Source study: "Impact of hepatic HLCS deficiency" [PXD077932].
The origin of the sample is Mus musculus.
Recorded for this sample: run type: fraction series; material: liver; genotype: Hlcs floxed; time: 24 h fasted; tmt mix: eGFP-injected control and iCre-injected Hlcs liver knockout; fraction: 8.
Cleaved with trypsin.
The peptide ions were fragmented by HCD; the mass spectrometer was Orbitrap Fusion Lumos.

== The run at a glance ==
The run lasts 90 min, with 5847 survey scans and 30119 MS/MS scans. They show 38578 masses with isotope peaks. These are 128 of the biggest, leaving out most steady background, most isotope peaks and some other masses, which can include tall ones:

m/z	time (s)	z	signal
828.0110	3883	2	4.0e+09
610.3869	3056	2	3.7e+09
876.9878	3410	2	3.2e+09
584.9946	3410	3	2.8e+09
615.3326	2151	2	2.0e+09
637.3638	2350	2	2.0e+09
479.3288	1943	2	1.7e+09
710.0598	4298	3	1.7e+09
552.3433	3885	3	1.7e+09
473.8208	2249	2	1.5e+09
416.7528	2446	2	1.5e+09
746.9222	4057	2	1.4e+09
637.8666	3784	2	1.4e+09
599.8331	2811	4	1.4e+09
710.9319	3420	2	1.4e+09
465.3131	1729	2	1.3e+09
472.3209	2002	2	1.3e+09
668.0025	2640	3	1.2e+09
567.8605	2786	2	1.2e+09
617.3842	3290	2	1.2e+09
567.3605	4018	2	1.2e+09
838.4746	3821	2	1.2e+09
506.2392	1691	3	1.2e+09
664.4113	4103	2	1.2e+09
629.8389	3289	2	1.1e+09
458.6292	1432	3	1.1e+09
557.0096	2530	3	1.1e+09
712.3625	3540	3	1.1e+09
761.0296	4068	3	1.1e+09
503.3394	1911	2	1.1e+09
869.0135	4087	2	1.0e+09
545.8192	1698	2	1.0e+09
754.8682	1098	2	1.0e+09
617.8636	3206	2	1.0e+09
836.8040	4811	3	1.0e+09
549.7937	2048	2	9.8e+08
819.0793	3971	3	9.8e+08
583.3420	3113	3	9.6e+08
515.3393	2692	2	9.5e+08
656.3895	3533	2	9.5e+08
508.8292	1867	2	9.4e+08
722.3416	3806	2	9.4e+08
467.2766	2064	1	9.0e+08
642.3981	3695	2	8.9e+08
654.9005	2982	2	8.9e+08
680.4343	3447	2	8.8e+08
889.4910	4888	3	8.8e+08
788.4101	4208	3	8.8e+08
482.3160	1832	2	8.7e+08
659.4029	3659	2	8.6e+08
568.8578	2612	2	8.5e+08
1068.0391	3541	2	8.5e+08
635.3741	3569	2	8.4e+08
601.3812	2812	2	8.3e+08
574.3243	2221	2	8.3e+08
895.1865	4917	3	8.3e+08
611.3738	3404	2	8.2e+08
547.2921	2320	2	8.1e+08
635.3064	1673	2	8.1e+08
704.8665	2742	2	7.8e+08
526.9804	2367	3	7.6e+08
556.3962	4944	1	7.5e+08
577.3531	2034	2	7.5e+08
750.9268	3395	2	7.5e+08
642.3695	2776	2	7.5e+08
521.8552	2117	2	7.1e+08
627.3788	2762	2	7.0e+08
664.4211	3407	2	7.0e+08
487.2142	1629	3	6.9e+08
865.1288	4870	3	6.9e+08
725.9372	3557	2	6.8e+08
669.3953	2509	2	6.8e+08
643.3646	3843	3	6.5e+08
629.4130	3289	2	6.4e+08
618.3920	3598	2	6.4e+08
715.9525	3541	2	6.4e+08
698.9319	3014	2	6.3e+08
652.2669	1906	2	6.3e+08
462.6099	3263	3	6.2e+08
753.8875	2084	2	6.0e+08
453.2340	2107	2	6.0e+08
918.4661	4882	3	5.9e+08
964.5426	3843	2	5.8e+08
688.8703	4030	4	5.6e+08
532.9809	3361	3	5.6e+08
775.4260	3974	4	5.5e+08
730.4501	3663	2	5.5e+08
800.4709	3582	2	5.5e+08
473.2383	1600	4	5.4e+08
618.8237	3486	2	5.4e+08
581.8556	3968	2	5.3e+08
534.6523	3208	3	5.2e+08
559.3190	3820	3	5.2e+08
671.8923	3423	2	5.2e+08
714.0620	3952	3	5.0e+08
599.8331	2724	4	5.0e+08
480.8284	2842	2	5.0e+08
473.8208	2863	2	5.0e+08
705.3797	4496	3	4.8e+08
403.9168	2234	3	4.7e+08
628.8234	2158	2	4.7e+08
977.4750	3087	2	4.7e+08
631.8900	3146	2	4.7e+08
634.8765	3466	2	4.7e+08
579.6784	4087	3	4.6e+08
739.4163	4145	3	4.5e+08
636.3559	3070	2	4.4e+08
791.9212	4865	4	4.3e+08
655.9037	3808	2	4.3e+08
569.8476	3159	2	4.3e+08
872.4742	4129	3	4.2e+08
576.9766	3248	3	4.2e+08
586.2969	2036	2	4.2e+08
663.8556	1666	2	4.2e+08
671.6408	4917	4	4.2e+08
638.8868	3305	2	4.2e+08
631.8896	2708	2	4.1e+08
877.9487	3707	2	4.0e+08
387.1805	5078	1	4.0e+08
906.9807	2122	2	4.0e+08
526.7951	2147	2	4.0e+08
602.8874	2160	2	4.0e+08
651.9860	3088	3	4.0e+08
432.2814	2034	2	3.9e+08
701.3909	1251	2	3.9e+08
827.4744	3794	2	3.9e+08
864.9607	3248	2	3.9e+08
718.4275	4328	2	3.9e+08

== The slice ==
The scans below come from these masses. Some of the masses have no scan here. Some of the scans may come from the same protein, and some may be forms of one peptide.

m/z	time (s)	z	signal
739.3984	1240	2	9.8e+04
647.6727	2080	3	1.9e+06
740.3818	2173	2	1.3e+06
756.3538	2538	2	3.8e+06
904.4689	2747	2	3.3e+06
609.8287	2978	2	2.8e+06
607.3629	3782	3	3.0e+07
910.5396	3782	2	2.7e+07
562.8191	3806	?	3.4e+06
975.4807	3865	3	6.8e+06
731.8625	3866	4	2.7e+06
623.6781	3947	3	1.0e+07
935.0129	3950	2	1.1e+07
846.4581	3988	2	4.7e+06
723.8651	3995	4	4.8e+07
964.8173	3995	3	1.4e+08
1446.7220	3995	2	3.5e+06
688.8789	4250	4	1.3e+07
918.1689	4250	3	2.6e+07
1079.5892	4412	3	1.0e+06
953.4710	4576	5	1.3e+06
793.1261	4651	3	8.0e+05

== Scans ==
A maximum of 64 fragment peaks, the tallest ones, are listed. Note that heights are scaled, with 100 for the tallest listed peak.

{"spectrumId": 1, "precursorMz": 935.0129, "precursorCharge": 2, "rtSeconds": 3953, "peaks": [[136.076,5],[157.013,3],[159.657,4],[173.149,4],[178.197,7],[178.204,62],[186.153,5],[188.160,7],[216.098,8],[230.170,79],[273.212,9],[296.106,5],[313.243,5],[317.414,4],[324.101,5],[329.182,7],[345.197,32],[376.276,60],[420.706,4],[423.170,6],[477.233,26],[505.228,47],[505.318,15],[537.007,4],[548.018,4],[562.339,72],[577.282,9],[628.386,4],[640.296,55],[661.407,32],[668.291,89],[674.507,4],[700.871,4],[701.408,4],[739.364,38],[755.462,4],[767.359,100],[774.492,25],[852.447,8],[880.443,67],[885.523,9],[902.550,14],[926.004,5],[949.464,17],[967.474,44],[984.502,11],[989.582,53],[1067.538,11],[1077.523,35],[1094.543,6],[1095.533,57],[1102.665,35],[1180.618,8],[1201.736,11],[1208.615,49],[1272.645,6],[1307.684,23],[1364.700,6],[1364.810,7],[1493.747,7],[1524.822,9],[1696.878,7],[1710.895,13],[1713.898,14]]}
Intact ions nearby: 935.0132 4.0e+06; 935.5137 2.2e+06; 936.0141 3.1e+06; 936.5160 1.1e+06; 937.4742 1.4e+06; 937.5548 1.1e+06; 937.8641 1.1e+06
Peak assignments:
376.28	y1 +K[TMT6plex]
505.32	y2 +E
562.34	y3 +G
661.41	y4 +V
774.49	y5 +L
902.55	y6 +Q
989.58	y7 +S
1102.67	y8 +L
1201.74	y9 +V
1524.82	y11 +C[Carbamidomethyl]Y
345.20	b1 +[TMT6plex]-D
505.23	b2 +C[Carbamidomethyl]
668.29	b3 +Y
767.36	b4 +V
880.44	b5 +L
967.47	b6 +S
1095.53	b7 +Q
1208.62	b8 +L
1307.68	b9 +V
1364.70	b10 +G
1493.75	b11 +E
885.52	y6-NH3
949.46	b6-H2O
1077.52	b7-H2O
477.23	a2
640.30	a3
739.36	a4
852.45	a5
1067.54	a7
1180.62	a8
926.00	precursor-H2O^2
216.10	internal SQ
296.11	internal C[Carbamidomethyl]Y-CO
324.10	internal C[Carbamidomethyl]Y
329.18	internal LSQ
423.17	internal C[Carbamidomethyl]YV
136.08	immonium Y
230.17	tag ion
Peptide call: [TMT6plex]-DC[Carbamidomethyl]YVLSQLVGEK[TMT6plex]
Conf.: very strong, 99%
Source protein: Arsenite methyltransferase (As3mt, Q91WU5)

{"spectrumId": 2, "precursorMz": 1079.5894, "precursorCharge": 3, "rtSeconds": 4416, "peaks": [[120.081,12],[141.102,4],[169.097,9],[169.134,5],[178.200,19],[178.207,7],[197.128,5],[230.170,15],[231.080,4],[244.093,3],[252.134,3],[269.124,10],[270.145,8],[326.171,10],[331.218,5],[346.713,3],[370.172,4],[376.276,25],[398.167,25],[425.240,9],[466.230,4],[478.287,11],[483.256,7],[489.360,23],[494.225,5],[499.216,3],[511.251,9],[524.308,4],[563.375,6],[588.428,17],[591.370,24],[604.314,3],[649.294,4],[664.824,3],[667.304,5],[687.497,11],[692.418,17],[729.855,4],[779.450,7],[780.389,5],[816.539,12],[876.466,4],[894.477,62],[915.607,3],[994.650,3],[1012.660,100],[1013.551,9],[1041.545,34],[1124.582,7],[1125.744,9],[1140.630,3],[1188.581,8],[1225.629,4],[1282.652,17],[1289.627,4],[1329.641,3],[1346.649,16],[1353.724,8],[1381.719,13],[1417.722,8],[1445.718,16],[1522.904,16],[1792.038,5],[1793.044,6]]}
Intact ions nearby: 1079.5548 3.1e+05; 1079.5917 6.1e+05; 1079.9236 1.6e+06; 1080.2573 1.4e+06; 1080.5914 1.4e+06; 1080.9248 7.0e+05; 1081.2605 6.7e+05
Peak assignments:
376.28	y1 +K[TMT6plex]
489.36	y2 +L
588.43	y3 +V
687.50	y4 +V
816.54	y5 +E
915.61	y6 +V
1012.66	y7 +P
1125.74	y8 +I
563.38	y8^2
1522.90	y12
1792.04	y15 +PAT
331.22	b1 +[TMT6plex]-T
478.29	b2 +F
591.37	b3 +I
692.42	b4 +T
779.45	b5 +S
894.48	b6 +D
1041.55	b7 +F
1188.58	b8 +M[Oxidation]
1289.63	b9 +T
1346.65	b10 +G
1445.72	b11 +V
994.65	y7-H2O
876.47	b6-H2O
1124.58	b8-CH4SO
1225.63	b9-CH4SO
1282.65	b10-CH4SO
1381.72	b11-CH4SO
1013.55	a7
1417.72	a11
141.10	internal PA-CO
169.10	internal PA
169.13	internal VP-CO
197.13	internal VP
244.09	internal NE
252.13	internal PAT-H2O
269.12	internal PGN
270.15	internal PAT
326.17	internal PVE
370.17	internal TPGN
398.17	internal PGNE
425.24	internal PVEV
511.25	internal PGNEI
524.31	internal PVEVV
120.08	immonium F
230.17	tag ion
1793.04	y15 isotope
Peptide call: [TMT6plex]-TFITSDFM[Oxidation]TGVPATPGNEIPVEVVLK[TMT6plex]
Conf.: very strong, 99%
Source protein: GMP synthase [glutamine-hydrolyzing] (Gmps, Q3THK7)

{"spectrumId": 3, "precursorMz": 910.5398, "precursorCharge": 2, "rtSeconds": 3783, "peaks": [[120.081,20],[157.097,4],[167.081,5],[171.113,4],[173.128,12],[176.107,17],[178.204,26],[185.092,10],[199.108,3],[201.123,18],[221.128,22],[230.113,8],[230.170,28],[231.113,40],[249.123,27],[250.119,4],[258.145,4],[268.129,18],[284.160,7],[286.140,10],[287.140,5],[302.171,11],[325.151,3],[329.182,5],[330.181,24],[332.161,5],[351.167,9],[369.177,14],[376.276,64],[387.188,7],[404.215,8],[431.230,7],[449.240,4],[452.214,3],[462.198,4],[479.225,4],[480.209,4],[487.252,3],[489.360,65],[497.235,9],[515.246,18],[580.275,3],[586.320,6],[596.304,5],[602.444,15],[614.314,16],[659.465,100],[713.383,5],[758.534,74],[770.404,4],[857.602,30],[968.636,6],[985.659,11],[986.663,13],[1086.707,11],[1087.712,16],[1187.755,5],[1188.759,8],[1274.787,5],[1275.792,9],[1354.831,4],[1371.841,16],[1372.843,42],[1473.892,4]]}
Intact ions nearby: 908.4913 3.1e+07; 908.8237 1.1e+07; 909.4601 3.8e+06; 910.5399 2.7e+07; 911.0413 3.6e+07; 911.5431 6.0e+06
Peak assignments:
376.28	y1 +K[TMT6plex]
489.36	y2 +L
602.44	y3 +I
659.47	y4 +G
758.53	y5 +V
857.60	y6 +V
985.66	y7 +Q
1086.71	y8 +T
1187.76	y9 +T
1274.79	y10 +S
1371.84	y11 +P
249.12	b2 +FT
449.24	b4 +VT
968.64	y7-NH3
231.11	b2-H2O
330.18	b3-H2O
431.23	b4-H2O
221.13	a2
157.10	internal VG
167.08	internal PS-H2O
171.11	internal GI
173.13	internal TV-CO
185.09	internal PS
199.11	internal TP
201.12	internal TV
230.11	internal TQ
268.13	internal TPS-H2O
284.16	internal TVT-H2O
286.14	internal TPS
302.17	internal TVT
329.18	internal TQV
387.19	internal TPST
515.25	internal PSTTQ
614.31	internal PSTTQV
120.08	immonium F
230.17	tag ion
986.66	y7 isotope
Peptide call: FTVTPSTTQVVGILK[TMT6plex]
Conf.: very strong, 99%
Source protein: F-actin-capping protein subunit alpha-2 (Capza2, P47754)

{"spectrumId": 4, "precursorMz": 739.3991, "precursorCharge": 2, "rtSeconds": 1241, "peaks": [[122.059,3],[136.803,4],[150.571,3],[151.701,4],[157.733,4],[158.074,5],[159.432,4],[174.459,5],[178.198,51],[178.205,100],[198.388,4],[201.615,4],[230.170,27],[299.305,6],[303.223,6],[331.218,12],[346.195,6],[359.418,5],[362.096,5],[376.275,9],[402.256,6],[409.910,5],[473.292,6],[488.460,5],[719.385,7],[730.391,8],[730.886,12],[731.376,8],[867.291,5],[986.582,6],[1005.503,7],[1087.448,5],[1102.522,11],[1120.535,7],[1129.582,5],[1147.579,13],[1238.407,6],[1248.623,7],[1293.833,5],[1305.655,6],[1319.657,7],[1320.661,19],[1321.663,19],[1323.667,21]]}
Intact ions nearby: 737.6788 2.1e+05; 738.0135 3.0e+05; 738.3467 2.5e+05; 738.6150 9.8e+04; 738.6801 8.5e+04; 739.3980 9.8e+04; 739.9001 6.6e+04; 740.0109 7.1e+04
Peak assignments:
376.28	y1 +K[TMT6plex]
1005.50	y6
1147.58	y8 +AA
331.22	b1 +[TMT6plex]-T
402.26	b2 +A
473.29	b3 +A
731.38	b5 +EE
1102.52	b8 +NQE
303.22	a1
730.39	precursor-H2O^2
730.89	precursor-NH3^2
230.17	tag ion
Peptide call: [TMT6plex]-TAAEENQEK[TMT6plex]
Conf.: weak, 60%
Source protein: WASH complex subunit 4 (Washc4, Q3UMB9), if the peptide is right

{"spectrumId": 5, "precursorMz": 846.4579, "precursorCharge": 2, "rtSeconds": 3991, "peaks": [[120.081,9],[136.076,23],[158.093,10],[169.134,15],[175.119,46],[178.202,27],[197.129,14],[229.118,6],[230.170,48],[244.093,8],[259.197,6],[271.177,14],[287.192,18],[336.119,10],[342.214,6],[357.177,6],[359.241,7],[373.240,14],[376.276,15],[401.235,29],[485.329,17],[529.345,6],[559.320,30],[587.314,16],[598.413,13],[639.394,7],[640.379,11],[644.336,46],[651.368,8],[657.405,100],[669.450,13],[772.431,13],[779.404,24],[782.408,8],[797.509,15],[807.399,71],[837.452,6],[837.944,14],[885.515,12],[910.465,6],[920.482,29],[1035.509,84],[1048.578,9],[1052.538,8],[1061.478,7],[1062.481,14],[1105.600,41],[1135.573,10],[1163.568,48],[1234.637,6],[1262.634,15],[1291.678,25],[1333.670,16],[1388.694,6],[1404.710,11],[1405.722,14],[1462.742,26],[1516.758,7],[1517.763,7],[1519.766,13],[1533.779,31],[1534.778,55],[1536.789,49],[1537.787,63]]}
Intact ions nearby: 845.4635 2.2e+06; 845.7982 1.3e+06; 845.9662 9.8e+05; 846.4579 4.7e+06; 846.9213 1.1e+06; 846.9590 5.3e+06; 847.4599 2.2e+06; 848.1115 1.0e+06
Peak assignments:
175.12	y1 +R
359.24	y3 +AL
529.35	y5 +VA
657.41	y6 +Q
772.43	y7 +D
885.52	y8 +L
1048.58	y9 +Y
1105.60	y10 +G
1291.68	y11 +W
1405.72	y12 +N
287.19	b1 +[TMT6plex]-G
401.24	b2 +N
587.31	b3 +W
644.34	b4 +G
807.40	b5 +Y
920.48	b6 +L
1035.51	b7 +D
1163.57	b8 +Q
1262.63	b9 +V
1333.67	b10 +A
1404.71	b11 +A
158.09	y1-NH3
271.18	y2-NH3
342.21	y3-NH3
640.38	y6-NH3
1388.69	y12-NH3
259.20	a1
373.24	a2
559.32	a3
779.40	a5
1135.57	a8
1234.64	a9
837.45	precursor-H2O^2
837.94	precursor-NH3^2
229.12	internal LD
244.09	internal DQ
357.18	internal LDQ
136.08	immonium Y
230.17	tag ion
Peptide call: [TMT6plex]-GNWGYLDQVAALR
Conf.: very strong, 99%
Source protein: Pyrethroid hydrolase Ces2a (Ces2a, Q8QZR3) (or a close relative)

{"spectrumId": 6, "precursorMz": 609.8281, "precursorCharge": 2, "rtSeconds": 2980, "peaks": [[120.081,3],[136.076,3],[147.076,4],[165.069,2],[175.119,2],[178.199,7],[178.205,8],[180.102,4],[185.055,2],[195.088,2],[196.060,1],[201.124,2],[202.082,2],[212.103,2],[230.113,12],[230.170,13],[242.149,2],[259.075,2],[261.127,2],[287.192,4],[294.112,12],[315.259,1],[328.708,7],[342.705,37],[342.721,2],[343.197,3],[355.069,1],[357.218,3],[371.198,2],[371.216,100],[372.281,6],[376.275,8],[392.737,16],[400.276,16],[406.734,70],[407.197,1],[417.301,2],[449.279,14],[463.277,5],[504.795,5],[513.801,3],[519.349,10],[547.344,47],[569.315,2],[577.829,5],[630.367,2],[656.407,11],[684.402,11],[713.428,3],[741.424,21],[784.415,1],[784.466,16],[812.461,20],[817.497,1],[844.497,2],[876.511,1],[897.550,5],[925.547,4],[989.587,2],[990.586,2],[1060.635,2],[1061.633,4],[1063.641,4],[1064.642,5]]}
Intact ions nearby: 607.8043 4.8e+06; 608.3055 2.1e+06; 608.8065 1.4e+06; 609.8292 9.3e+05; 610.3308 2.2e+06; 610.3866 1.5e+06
Peak assignments:
147.08	y1 +Q
294.11	y2 +M[Oxidation]
407.20	y3 +I
287.19	b1 +[TMT6plex]-G
400.28	b2 +L
547.34	b3 +F
684.40	b4 +H
342.71	b4^2
741.42	b5 +G
371.22	b5^2
812.46	b6 +A
406.73	b6^2
925.55	b7 +I
463.28	b7^2
230.11	y2-CH4SO
343.20	y3-CH4SO
372.28	a2
519.35	a3
656.41	a4
713.43	a5
784.47	a6
897.55	a7
577.83	precursor-CH4SO^2
195.09	internal HG
242.15	internal GAI
261.13	internal IM[Oxidation]
120.08	immonium F
230.17	tag ion
Peptide call: [TMT6plex]-GLFHGAIM[Oxidation]Q
Conf.: very strong, 99%
Source protein: Pyrethroid hydrolase Ces2a (Ces2a, Q8QZR3)

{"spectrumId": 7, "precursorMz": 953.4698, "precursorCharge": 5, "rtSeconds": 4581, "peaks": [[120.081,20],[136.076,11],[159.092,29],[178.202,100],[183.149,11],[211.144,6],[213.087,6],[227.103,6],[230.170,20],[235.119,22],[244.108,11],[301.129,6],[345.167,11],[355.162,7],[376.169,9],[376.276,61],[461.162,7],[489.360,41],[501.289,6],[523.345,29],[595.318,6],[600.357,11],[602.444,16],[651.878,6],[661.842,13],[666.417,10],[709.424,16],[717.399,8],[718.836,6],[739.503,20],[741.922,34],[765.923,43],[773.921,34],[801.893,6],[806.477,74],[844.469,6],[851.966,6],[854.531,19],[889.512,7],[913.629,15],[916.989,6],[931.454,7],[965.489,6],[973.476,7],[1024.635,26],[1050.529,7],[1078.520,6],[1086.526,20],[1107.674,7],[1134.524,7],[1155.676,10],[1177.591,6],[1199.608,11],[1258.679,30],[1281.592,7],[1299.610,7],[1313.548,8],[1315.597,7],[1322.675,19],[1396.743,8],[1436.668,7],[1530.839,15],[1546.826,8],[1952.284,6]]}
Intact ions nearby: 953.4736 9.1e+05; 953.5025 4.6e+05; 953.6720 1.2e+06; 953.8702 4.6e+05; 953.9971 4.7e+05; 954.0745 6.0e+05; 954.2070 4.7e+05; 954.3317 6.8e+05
Peak assignments:
376.28	y1 +K[TMT6plex]
489.36	y2 +I
602.44	y3 +I
739.50	y4 +H
854.53	y5 +D
1024.64	y7 +GL
1155.68	y8 +M
651.88	y9^2 +F
1546.83	y11 +PM[Oxidation]
773.92	y11^2
851.97	y13^2 +GV
235.12	b2 +HP
1299.61	b11
1436.67	b12 +H
718.84	b12^2
965.49	b17^2
1050.53	b19^2 +IG
741.92	y11-CH4SO^2
345.17	b3-H2O
1134.52	b10-H2O
1281.59	b11-H2O
301.13	internal GWG
355.16	internal PQE
461.16	internal C[Carbamidomethyl]GWG
120.08	immonium F
159.09	immonium W
230.17	tag ion
Peptide call: HPQELLTSMDFHPVPSIIGVNTDEC[Carbamidomethyl]GWGVPM[Oxidation]FMGLDHIIK[TMT6plex]
Conf.: weak, 55%
Close rivals: HPQELLTSMDFHPVPSIIGVNTDEC[Carbamidomethyl]GW[Oxidation]GVPMFMGLDHIIK[TMT6plex] [very weak, 15%]; HPQELLTSMDFHPVPSIIGVNTDEC[Carbamidomethyl]GWGVP[Oxidation]MFMGLDHIIK[TMT6plex] [very weak, 10%]
Source protein: Pyrethroid hydrolase Ces2a (Ces2a, Q8QZR3), if the peptide is right

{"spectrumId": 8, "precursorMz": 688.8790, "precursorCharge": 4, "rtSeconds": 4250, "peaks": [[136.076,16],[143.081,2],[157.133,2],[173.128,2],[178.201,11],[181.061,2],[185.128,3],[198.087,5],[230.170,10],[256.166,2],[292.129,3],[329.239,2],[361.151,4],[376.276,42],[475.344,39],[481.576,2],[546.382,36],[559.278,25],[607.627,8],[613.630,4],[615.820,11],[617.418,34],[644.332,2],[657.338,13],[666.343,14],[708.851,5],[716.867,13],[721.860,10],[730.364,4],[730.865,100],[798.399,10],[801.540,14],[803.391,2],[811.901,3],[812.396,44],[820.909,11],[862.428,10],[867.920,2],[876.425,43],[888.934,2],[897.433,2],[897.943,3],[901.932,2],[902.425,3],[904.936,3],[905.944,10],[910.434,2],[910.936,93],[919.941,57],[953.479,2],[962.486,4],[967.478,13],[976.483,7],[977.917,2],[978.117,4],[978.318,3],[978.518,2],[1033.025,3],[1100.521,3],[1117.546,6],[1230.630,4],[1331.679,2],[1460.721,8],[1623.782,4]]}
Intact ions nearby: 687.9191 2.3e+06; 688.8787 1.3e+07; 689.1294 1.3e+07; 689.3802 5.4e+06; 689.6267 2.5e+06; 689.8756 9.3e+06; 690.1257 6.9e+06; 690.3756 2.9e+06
Peak assignments:
376.28	y1 +K[TMT6plex]
475.34	y2 +V
546.38	y3 +A
617.42	y4 +A
801.54	y6 +LA
329.24	b1 +[TMT6plex]-V
1117.55	b7
559.28	b7^2
1230.63	b8 +I
615.82	b8^2
1331.68	b9 +T
666.34	b9^2
1460.72	b10 +E
730.87	b10^2
1623.78	b11 +Y
812.40	b11^2
876.43	b12^2 +Q
919.94	b13^2 +S
976.48	b14^2 +I
1033.03	b15^2 +L
1100.52	b7-NH3
657.34	b9-H2O^2
721.86	b10-H2O^2
803.39	b11-H2O^2
867.92	b12-NH3^2
910.94	b13-H2O^2
967.48	b14-H2O^2
143.08	internal AA
157.13	internal LA-CO
185.13	internal LA
256.17	internal LAA
292.13	internal YQ
136.08	immonium Y
230.17	tag ion
Peptide call: [TMT6plex]-VWSRDEDITEYQSILAAAVK[TMT6plex]
Conf.: very strong, 99%
Source protein: Glutathione S-transferase kappa 1 (Gstk1, Q9DCM2)

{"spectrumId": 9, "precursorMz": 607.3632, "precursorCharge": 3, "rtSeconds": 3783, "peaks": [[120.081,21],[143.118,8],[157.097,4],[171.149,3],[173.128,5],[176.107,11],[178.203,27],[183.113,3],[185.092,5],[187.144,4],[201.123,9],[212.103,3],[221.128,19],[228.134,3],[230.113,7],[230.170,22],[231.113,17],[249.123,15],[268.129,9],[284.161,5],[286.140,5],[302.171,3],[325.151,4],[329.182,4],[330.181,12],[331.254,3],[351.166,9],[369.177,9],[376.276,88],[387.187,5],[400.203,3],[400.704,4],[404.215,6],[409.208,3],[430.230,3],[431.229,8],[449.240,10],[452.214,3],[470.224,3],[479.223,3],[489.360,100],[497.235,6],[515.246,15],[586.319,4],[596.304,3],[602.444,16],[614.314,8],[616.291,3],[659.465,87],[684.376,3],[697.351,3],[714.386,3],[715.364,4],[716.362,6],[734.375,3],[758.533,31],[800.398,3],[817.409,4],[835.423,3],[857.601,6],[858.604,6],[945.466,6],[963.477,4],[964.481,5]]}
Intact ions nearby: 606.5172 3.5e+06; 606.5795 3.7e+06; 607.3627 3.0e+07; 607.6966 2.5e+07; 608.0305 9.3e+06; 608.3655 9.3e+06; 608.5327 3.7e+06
The same neutral mass as scan 3, at another charge and at about the same time. The peaks in common include scan 3's b2, b4, y1, y2, y3, y4, y5 and y6.
Peak assignments:
376.28	y1 +K[TMT6plex]
489.36	y2 +L
602.44	y3 +I
659.47	y4 +G
758.53	y5 +V
857.60	y6 +V
249.12	b2 +FT
449.24	b4 +VT
734.38	b7 +PST
835.42	b8 +T
963.48	b9 +Q
231.11	b2-H2O
330.18	b3-H2O
431.23	b4-H2O
716.36	b7-H2O
817.41	b8-H2O
945.47	b9-H2O
221.13	a2
157.10	internal VG
173.13	internal TV-CO
183.11	internal TV-H2O
185.09	internal PS
201.12	internal TV
212.10	internal TQ-H2O
228.13	internal QV
230.11	internal TQ
268.13	internal TPS-H2O
284.16	internal TVT-H2O
286.14	internal TPS
302.17	internal TVT
329.18	internal TQV
387.19	internal TPST
430.23	internal TTQV
515.25	internal PSTTQ
614.31	internal PSTTQV
120.08	immonium F
230.17	tag ion
858.60	y6 isotope
Peptide call: FTVTPSTTQVVGILK[TMT6plex]
Conf.: very strong, 99%
Source protein: F-actin-capping protein subunit alpha-2 (Capza2, P47754)

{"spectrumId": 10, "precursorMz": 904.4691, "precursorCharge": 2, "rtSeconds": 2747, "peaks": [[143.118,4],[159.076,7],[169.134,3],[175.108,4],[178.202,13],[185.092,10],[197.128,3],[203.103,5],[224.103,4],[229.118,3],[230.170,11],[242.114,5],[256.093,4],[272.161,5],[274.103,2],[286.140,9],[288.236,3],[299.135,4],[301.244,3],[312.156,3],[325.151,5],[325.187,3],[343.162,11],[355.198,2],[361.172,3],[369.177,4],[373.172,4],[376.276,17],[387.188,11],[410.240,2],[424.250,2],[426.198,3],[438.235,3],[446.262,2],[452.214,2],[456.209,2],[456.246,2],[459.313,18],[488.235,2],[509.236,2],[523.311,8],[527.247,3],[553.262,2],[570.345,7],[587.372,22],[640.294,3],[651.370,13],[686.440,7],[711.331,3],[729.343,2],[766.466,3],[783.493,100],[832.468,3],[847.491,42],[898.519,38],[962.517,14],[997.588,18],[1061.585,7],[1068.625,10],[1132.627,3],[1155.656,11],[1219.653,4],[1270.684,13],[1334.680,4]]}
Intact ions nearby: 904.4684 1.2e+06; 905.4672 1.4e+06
Peak assignments:
376.28	y1 +K[TMT6plex]
523.31	y2 +M[Oxidation]
651.37	y3 +Q
847.49	y5 +PV
962.52	y6 +D
1061.59	y7 +V
1132.63	y8 +A
1219.65	y9 +S
1334.68	y10 +D
203.10	b2 +TT
361.17	b4 +TG
459.31	y2-CH4SO
587.37	y3-CH4SO
686.44	y4-CH4SO
783.49	y5-CH4SO
898.52	y6-CH4SO
997.59	y7-CH4SO
1068.63	y8-CH4SO
1155.66	y9-CH4SO
1270.68	y10-CH4SO
185.09	b2-H2O
286.14	b3-H2O
343.16	b4-H2O
456.25	b5-H2O
729.34	b8-H2O
175.11	a2
256.09	internal DSA-H2O
272.16	internal TGL
274.10	internal DSA
312.16	internal VDP
325.19	internal PVQ
373.17	internal GLDS
387.19	internal TGLD
230.17	tag ion
Peptide call: TTTGLDSAVDPVQM[Oxidation]K[TMT6plex]
Conf.: very strong, 99%
Source protein: ATP-dependent zinc metalloprotease YME1L1 (Yme1l1, O88967)

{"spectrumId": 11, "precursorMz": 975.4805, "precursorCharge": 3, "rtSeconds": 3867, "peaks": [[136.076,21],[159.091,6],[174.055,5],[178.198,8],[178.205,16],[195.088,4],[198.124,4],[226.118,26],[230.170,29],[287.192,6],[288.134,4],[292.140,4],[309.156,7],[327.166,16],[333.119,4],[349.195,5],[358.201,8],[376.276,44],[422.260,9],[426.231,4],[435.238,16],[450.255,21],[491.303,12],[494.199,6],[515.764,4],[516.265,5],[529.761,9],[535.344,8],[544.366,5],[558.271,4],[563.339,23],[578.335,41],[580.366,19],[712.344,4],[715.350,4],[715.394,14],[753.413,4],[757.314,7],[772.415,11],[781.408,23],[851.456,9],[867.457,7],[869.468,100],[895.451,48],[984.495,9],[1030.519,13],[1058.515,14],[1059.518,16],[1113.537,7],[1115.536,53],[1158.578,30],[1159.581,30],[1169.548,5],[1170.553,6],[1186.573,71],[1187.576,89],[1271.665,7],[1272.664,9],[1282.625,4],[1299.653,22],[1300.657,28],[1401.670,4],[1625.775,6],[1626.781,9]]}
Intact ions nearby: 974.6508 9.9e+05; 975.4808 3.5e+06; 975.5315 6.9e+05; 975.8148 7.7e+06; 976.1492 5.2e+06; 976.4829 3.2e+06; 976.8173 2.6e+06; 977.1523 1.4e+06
Peak assignments:
376.28	y1 +K[TMT6plex]
491.30	y2 +D
578.34	y3 +S
715.39	y4 +H
358.20	y4^2
772.42	y5 +G
869.47	y6 +P
435.24	y6^2
984.50	y7 +D
1113.54	y8 +E
1625.78	y12
287.19	b1 +[TMT6plex]-G
450.26	b2 +Y
563.34	b3 +I
781.41	b4 +W[Dioxidation]
895.45	b5 +N
1058.52	b6 +Y
1115.54	b7 +G
1186.57	b8 +A
1299.65	b9 +I
349.20	y4-H2O^2
851.46	y6-H2O
426.23	y6-H2O^2
1169.55	b8-NH3
1282.63	b9-NH3
422.26	a2
535.34	a3
753.41	a4
867.46	a5
1030.52	a6
1158.58	a8
1271.67	a9
195.09	internal GH
198.12	internal PQ-CO
226.12	internal PQ
288.13	internal TW
292.14	internal PGH
309.16	internal PQT-H2O
327.17	internal PQT
333.12	internal W[Dioxidation]N
494.20	internal PGHSD
757.31	internal PQTWED
136.08	immonium Y
159.09	immonium W
230.17	tag ion
1059.52	b6 isotope
1159.58	a8 isotope
1170.55	b8-NH3 isotope
1187.58	b8 isotope
1272.66	a9 isotope
1300.66	b9 isotope
1626.78	y12 isotope
Peptide call: [TMT6plex]-GYIW[Dioxidation]NYGAIPQTWEDPGHSDK[TMT6plex]
Conf.: strong, 90%
Source protein: Inorganic pyrophosphatase (Ppa1, Q9D819)

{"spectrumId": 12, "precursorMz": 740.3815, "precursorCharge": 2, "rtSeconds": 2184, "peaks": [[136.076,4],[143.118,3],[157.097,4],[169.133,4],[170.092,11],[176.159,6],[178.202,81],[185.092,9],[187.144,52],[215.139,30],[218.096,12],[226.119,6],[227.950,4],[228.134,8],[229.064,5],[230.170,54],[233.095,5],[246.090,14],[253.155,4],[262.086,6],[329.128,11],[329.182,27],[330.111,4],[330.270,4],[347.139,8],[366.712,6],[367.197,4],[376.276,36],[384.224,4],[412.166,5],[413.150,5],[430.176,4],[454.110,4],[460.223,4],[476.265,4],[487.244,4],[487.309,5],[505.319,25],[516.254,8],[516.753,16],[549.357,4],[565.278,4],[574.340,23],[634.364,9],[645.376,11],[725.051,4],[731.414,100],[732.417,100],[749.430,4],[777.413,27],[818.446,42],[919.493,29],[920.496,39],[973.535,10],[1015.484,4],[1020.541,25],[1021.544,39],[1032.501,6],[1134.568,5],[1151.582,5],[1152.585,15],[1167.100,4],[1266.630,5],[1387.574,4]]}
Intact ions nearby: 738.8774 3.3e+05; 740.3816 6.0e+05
Peak assignments:
376.28	y1 +K[TMT6plex]
505.32	y2 +E
634.36	y3 +E
731.41	y4 +P
818.45	y5 +S
919.49	y6 +T
1020.54	y7 +T
1151.58	y8 +M
215.14	b2 +TL
329.18	b3 +N
460.22	b4 +M
487.31	y2-H2O
187.14	a2
329.13	internal NMT-H2O
347.14	internal NMT
230.17	tag ion
Peptide call: TLNMTTSPEEK[TMT6plex]
Conf.: very strong, 99%
Source protein: GMP synthase [glutamine-hydrolyzing] (Gmps, Q3THK7)

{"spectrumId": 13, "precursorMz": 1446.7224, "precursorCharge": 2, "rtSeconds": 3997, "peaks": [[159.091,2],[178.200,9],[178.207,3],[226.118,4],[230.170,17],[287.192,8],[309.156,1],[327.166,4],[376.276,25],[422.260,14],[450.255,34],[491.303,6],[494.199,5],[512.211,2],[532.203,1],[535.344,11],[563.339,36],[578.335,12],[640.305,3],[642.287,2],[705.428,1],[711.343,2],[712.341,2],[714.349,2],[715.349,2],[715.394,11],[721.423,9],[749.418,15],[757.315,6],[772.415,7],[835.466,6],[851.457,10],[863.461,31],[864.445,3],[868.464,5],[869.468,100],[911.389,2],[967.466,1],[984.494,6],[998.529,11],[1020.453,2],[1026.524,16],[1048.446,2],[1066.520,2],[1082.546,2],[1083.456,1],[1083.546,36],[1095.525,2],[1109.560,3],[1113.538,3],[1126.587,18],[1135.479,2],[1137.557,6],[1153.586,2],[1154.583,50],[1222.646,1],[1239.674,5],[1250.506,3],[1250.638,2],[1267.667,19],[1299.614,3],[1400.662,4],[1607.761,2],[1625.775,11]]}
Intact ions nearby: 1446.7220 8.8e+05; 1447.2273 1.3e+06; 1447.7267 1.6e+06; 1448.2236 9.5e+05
Compared with scan 11, the neutral mass is about 31.99 Da lighter. Recurring here: scan 11's y2, y3, y4, y5, y6, y7, y8 and y12. Shifted by that mass: scan 11's b4 to 749.42, b5 to 863.46, b6 to 1026.52, b7 to 1083.55, b8 to 1154.58.
Peak assignments:
376.28	y1 +K[TMT6plex]
491.30	y2 +D
578.34	y3 +S
715.39	y4 +H
772.42	y5 +G
869.47	y6 +P
984.49	y7 +D
1113.54	y8 +E
1299.61	y9 +W
1400.66	y10 +T
1625.78	y12 +PQ
287.19	b1 +[TMT6plex]-G
450.26	b2 +Y
563.34	b3 +I
749.42	b4 +W
863.46	b5 +N
1026.52	b6 +Y
1083.55	b7 +G
1154.58	b8 +A
1267.67	b9 +I
851.46	y6-H2O
967.47	y7-NH3
1095.53	y8-H2O
1607.76	y12-H2O
1066.52	b7-NH3
1137.56	b8-NH3
1250.64	b9-NH3
422.26	a2
535.34	a3
721.42	a4
835.47	a5
998.53	a6
1126.59	a8
1239.67	a9
226.12	internal PQ
309.16	internal PQT-H2O
327.17	internal PQT
494.20	internal PGHSD
532.20	internal TWED
642.29	internal PQTWE
757.32	internal PQTWED
159.09	immonium W
230.17	tag ion
Peptide call: [TMT6plex]-GYIWNYGAIPQTWEDPGHSDK[TMT6plex]
Conf.: very strong, 99%
Source protein: Inorganic pyrophosphatase (Ppa1, Q9D819)

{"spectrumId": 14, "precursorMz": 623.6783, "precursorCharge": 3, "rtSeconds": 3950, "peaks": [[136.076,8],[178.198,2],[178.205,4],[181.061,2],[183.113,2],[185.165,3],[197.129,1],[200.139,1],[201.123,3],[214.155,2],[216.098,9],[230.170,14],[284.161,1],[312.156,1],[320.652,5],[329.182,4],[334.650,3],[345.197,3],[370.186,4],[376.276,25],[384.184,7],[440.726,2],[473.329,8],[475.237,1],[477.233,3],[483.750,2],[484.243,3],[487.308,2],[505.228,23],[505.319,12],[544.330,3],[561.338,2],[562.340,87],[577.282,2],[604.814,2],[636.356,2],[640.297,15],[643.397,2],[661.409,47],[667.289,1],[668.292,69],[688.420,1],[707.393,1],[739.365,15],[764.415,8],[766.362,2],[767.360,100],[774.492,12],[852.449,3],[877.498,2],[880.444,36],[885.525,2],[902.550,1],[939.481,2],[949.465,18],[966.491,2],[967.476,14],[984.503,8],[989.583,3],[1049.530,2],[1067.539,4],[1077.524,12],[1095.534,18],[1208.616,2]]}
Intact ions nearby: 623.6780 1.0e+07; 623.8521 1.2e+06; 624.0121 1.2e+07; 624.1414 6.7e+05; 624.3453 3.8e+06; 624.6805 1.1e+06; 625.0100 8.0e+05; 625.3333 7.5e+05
Same neutral mass as scan 1, in a different charge state and at about the same time. Shared peaks include that scan's b8, y1, y2, y3, y4, y5, y6 and y7.
Peak assignments:
376.28	y1 +K[TMT6plex]
505.32	y2 +E
562.34	y3 +G
661.41	y4 +V
774.49	y5 +L
902.55	y6 +Q
989.58	y7 +S
345.20	b1 +[TMT6plex]-D
505.23	b2 +C[Carbamidomethyl]
668.29	b3 +Y
767.36	b4 +V
880.44	b5 +L
967.48	b6 +S
1095.53	b7 +Q
1208.62	b8 +L
487.31	y2-H2O
544.33	y3-H2O
643.40	y4-H2O
885.53	y6-NH3
949.47	b6-H2O
1077.52	b7-H2O
477.23	a2
640.30	a3
739.37	a4
852.45	a5
939.48	a6
1067.54	a7
183.11	internal LS-H2O
201.12	internal LS
216.10	internal SQ
329.18	internal LSQ
136.08	immonium Y
230.17	tag ion
Peptide call: [TMT6plex]-DC[Carbamidomethyl]YVLSQLVGEK[TMT6plex]
Conf.: very strong, 99%
Source protein: Arsenite methyltransferase (As3mt, Q91WU5)

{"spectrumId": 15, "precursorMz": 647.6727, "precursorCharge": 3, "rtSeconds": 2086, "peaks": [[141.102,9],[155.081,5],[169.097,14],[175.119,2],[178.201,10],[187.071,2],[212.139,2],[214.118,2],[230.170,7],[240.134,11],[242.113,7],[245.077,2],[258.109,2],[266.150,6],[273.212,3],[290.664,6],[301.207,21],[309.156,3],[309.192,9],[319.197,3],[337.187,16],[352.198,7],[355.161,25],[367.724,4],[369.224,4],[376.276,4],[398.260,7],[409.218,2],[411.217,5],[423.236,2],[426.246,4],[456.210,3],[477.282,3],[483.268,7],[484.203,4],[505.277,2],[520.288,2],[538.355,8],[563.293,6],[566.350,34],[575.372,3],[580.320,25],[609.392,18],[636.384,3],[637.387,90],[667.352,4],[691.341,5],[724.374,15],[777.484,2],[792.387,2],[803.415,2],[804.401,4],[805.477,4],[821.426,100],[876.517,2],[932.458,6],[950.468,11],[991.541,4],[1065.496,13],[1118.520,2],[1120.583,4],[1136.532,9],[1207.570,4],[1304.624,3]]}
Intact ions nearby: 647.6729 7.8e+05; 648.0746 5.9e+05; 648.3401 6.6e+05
Peak assignments:
175.12	y1 +R
369.22	y3 +PP
426.25	y4 +G
483.27	y5 +G
580.32	y6 +P
290.66	y6^2
667.35	y7 +S
724.37	y8 +G
821.43	y9 +P
411.22	y9^2
950.47	y10 +E
1065.50	y11 +D
1136.53	y12 +A
1207.57	y13 +A
1304.62	y14 +P
301.21	b1 +[TMT6plex]-A
398.26	b2 +P
566.35	b4 +PA
637.39	b5 +A
805.48	b7 +PA
876.52	b8 +A
991.54	b9 +D
1120.58	b10 +E
352.20	y3-NH3
409.22	y4-NH3
563.29	y6-NH3
803.42	y9-H2O
804.40	y9-NH3
932.46	y10-H2O
1118.52	y12-H2O
273.21	a1
538.36	a4
609.39	a5
777.48	a7
141.10	internal PA-CO
155.08	internal PG
169.10	internal PA
187.07	internal AD
240.13	internal PAA
242.11	internal PGS
245.08	internal DE
258.11	internal AAD
266.15	internal PPA
309.16	internal PGGP
337.19	internal PPAA
355.16	internal PAAD
484.20	internal PAADE
505.28	internal PPAAPA
230.17	tag ion
Peptide call: [TMT6plex]-APPAAPAADEPGSPGGPPR
Conf.: very strong, 99%
Source protein: Isoform 2 of NHS-like protein 3 (Nhsl3, A2A7S8-2)

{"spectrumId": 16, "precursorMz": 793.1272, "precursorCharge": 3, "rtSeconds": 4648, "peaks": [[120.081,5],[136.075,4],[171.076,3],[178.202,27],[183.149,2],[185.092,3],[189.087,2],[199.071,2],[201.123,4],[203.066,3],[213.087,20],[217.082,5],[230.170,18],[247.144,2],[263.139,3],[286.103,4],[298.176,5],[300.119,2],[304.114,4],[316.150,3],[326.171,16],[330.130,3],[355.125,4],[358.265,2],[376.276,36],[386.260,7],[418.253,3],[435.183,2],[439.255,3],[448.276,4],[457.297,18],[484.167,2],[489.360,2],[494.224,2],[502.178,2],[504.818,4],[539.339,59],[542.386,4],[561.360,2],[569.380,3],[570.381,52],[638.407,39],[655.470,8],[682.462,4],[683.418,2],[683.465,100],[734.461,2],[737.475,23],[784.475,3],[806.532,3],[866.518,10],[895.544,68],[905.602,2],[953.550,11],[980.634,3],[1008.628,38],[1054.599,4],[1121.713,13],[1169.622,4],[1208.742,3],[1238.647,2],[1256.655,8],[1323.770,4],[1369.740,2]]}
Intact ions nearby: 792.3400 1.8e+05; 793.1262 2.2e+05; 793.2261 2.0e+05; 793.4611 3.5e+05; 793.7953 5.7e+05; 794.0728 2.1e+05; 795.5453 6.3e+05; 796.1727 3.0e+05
Peak assignments:
376.28	y1 +K[TMT6plex]
539.34	y2 +Y
638.41	y3 +V
737.48	y4 +V
866.52	y5 +E
953.55	y6 +S
1054.60	y7 +T
1169.62	y8 +D
1256.66	y9 +S
1369.74	y10 +I
386.26	b2 +[TMT6plex]-GV
457.30	b3 +A
570.38	b4 +L
683.47	b5 +L
895.54	b7 +PD
1008.63	b8 +L
1121.71	b9 +I
1208.74	b10 +S
1323.77	b11 +D
1238.65	y9-H2O
358.27	a2
542.39	a4
655.47	a5
980.63	a8
171.08	internal TS-H2O
185.09	internal PD-CO
189.09	internal TS
199.07	internal DT-H2O
201.12	internal IS
203.07	internal SD
213.09	internal PD
217.08	internal DT
263.14	internal VY
286.10	internal SDT-H2O
304.11	internal SDT
316.15	internal ISD
326.17	internal LPD
439.26	internal LLPD
136.08	immonium Y
230.17	tag ion
Peptide call: [TMT6plex]-GVALLPDLISDTSEVVYK[TMT6plex]
Conf.: very strong, 99%
Source protein: Pyrethroid hydrolase Ces2a (Ces2a, Q8QZR3)

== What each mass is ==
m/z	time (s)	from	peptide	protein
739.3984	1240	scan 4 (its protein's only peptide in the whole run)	[TMT6plex]-TAAEENQEK[TMT6plex] (uncertain)	Washc4, if the peptide is right (rests on one peptide)
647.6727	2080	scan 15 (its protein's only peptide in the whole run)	[TMT6plex]-APPAAPAADEPGSPGGPPR	Nhsl3 (rests on one peptide)
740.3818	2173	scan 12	TLNMTTSPEEK[TMT6plex]	Gmps
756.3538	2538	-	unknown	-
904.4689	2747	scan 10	TTTGLDSAVDPVQM[Oxidation]K[TMT6plex]	Yme1l1
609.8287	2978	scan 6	[TMT6plex]-GLFHGAIM[Oxidation]Q	Ces2a
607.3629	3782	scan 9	FTVTPSTTQVVGILK[TMT6plex]	Capza2
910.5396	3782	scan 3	FTVTPSTTQVVGILK[TMT6plex]	Capza2
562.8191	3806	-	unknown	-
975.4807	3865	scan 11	[TMT6plex]-GYIW[Dioxidation]NYGAIPQTWEDPGHSDK[TMT6plex]	Ppa1
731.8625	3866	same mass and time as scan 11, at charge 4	[TMT6plex]-GYIW[Dioxidation]NYGAIPQTWEDPGHSDK[TMT6plex]	Ppa1
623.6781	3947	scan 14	[TMT6plex]-DC[Carbamidomethyl]YVLSQLVGEK[TMT6plex]	As3mt
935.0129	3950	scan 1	[TMT6plex]-DC[Carbamidomethyl]YVLSQLVGEK[TMT6plex]	As3mt
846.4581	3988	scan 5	[TMT6plex]-GNWGYLDQVAALR	Ces2a (or a close relative)
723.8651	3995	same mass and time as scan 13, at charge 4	[TMT6plex]-GYIWNYGAIPQTWEDPGHSDK[TMT6plex]	Ppa1
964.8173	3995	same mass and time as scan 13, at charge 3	[TMT6plex]-GYIWNYGAIPQTWEDPGHSDK[TMT6plex]	Ppa1
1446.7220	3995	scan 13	[TMT6plex]-GYIWNYGAIPQTWEDPGHSDK[TMT6plex]	Ppa1
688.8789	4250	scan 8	[TMT6plex]-VWSRDEDITEYQSILAAAVK[TMT6plex]	Gstk1
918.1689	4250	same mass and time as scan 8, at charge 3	[TMT6plex]-VWSRDEDITEYQSILAAAVK[TMT6plex]	Gstk1
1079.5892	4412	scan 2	[TMT6plex]-TFITSDFM[Oxidation]TGVPATPGNEIPVEVVLK[TMT6plex]	Gmps
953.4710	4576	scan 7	HPQELLTSMDFHPVPSIIGVNTDEC[Carbamidomethyl]GWGVPM[Oxidation]FMGLDHIIK[TMT6plex] (uncertain)	Ces2a, if the peptide is right
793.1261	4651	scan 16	[TMT6plex]-GVALLPDLISDTSEVVYK[TMT6plex]	Ces2a

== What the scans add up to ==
- Scans 2 and 12: 2 peptides of GMP synthase [glutamine-hydrolyzing] (Gmps, Q3THK7). These scans cover residues 326-336 and 639-664 of its 693 residues.
- Scans 5, 6 and 16: 3 peptides of Pyrethroid hydrolase Ces2a (Ces2a, Q8QZR3). These scans cover residues 193-205, 244-252 and 254-271 of its 558 residues. 1 of the peptides could also come from a close relative. Scan 7 may belong here too.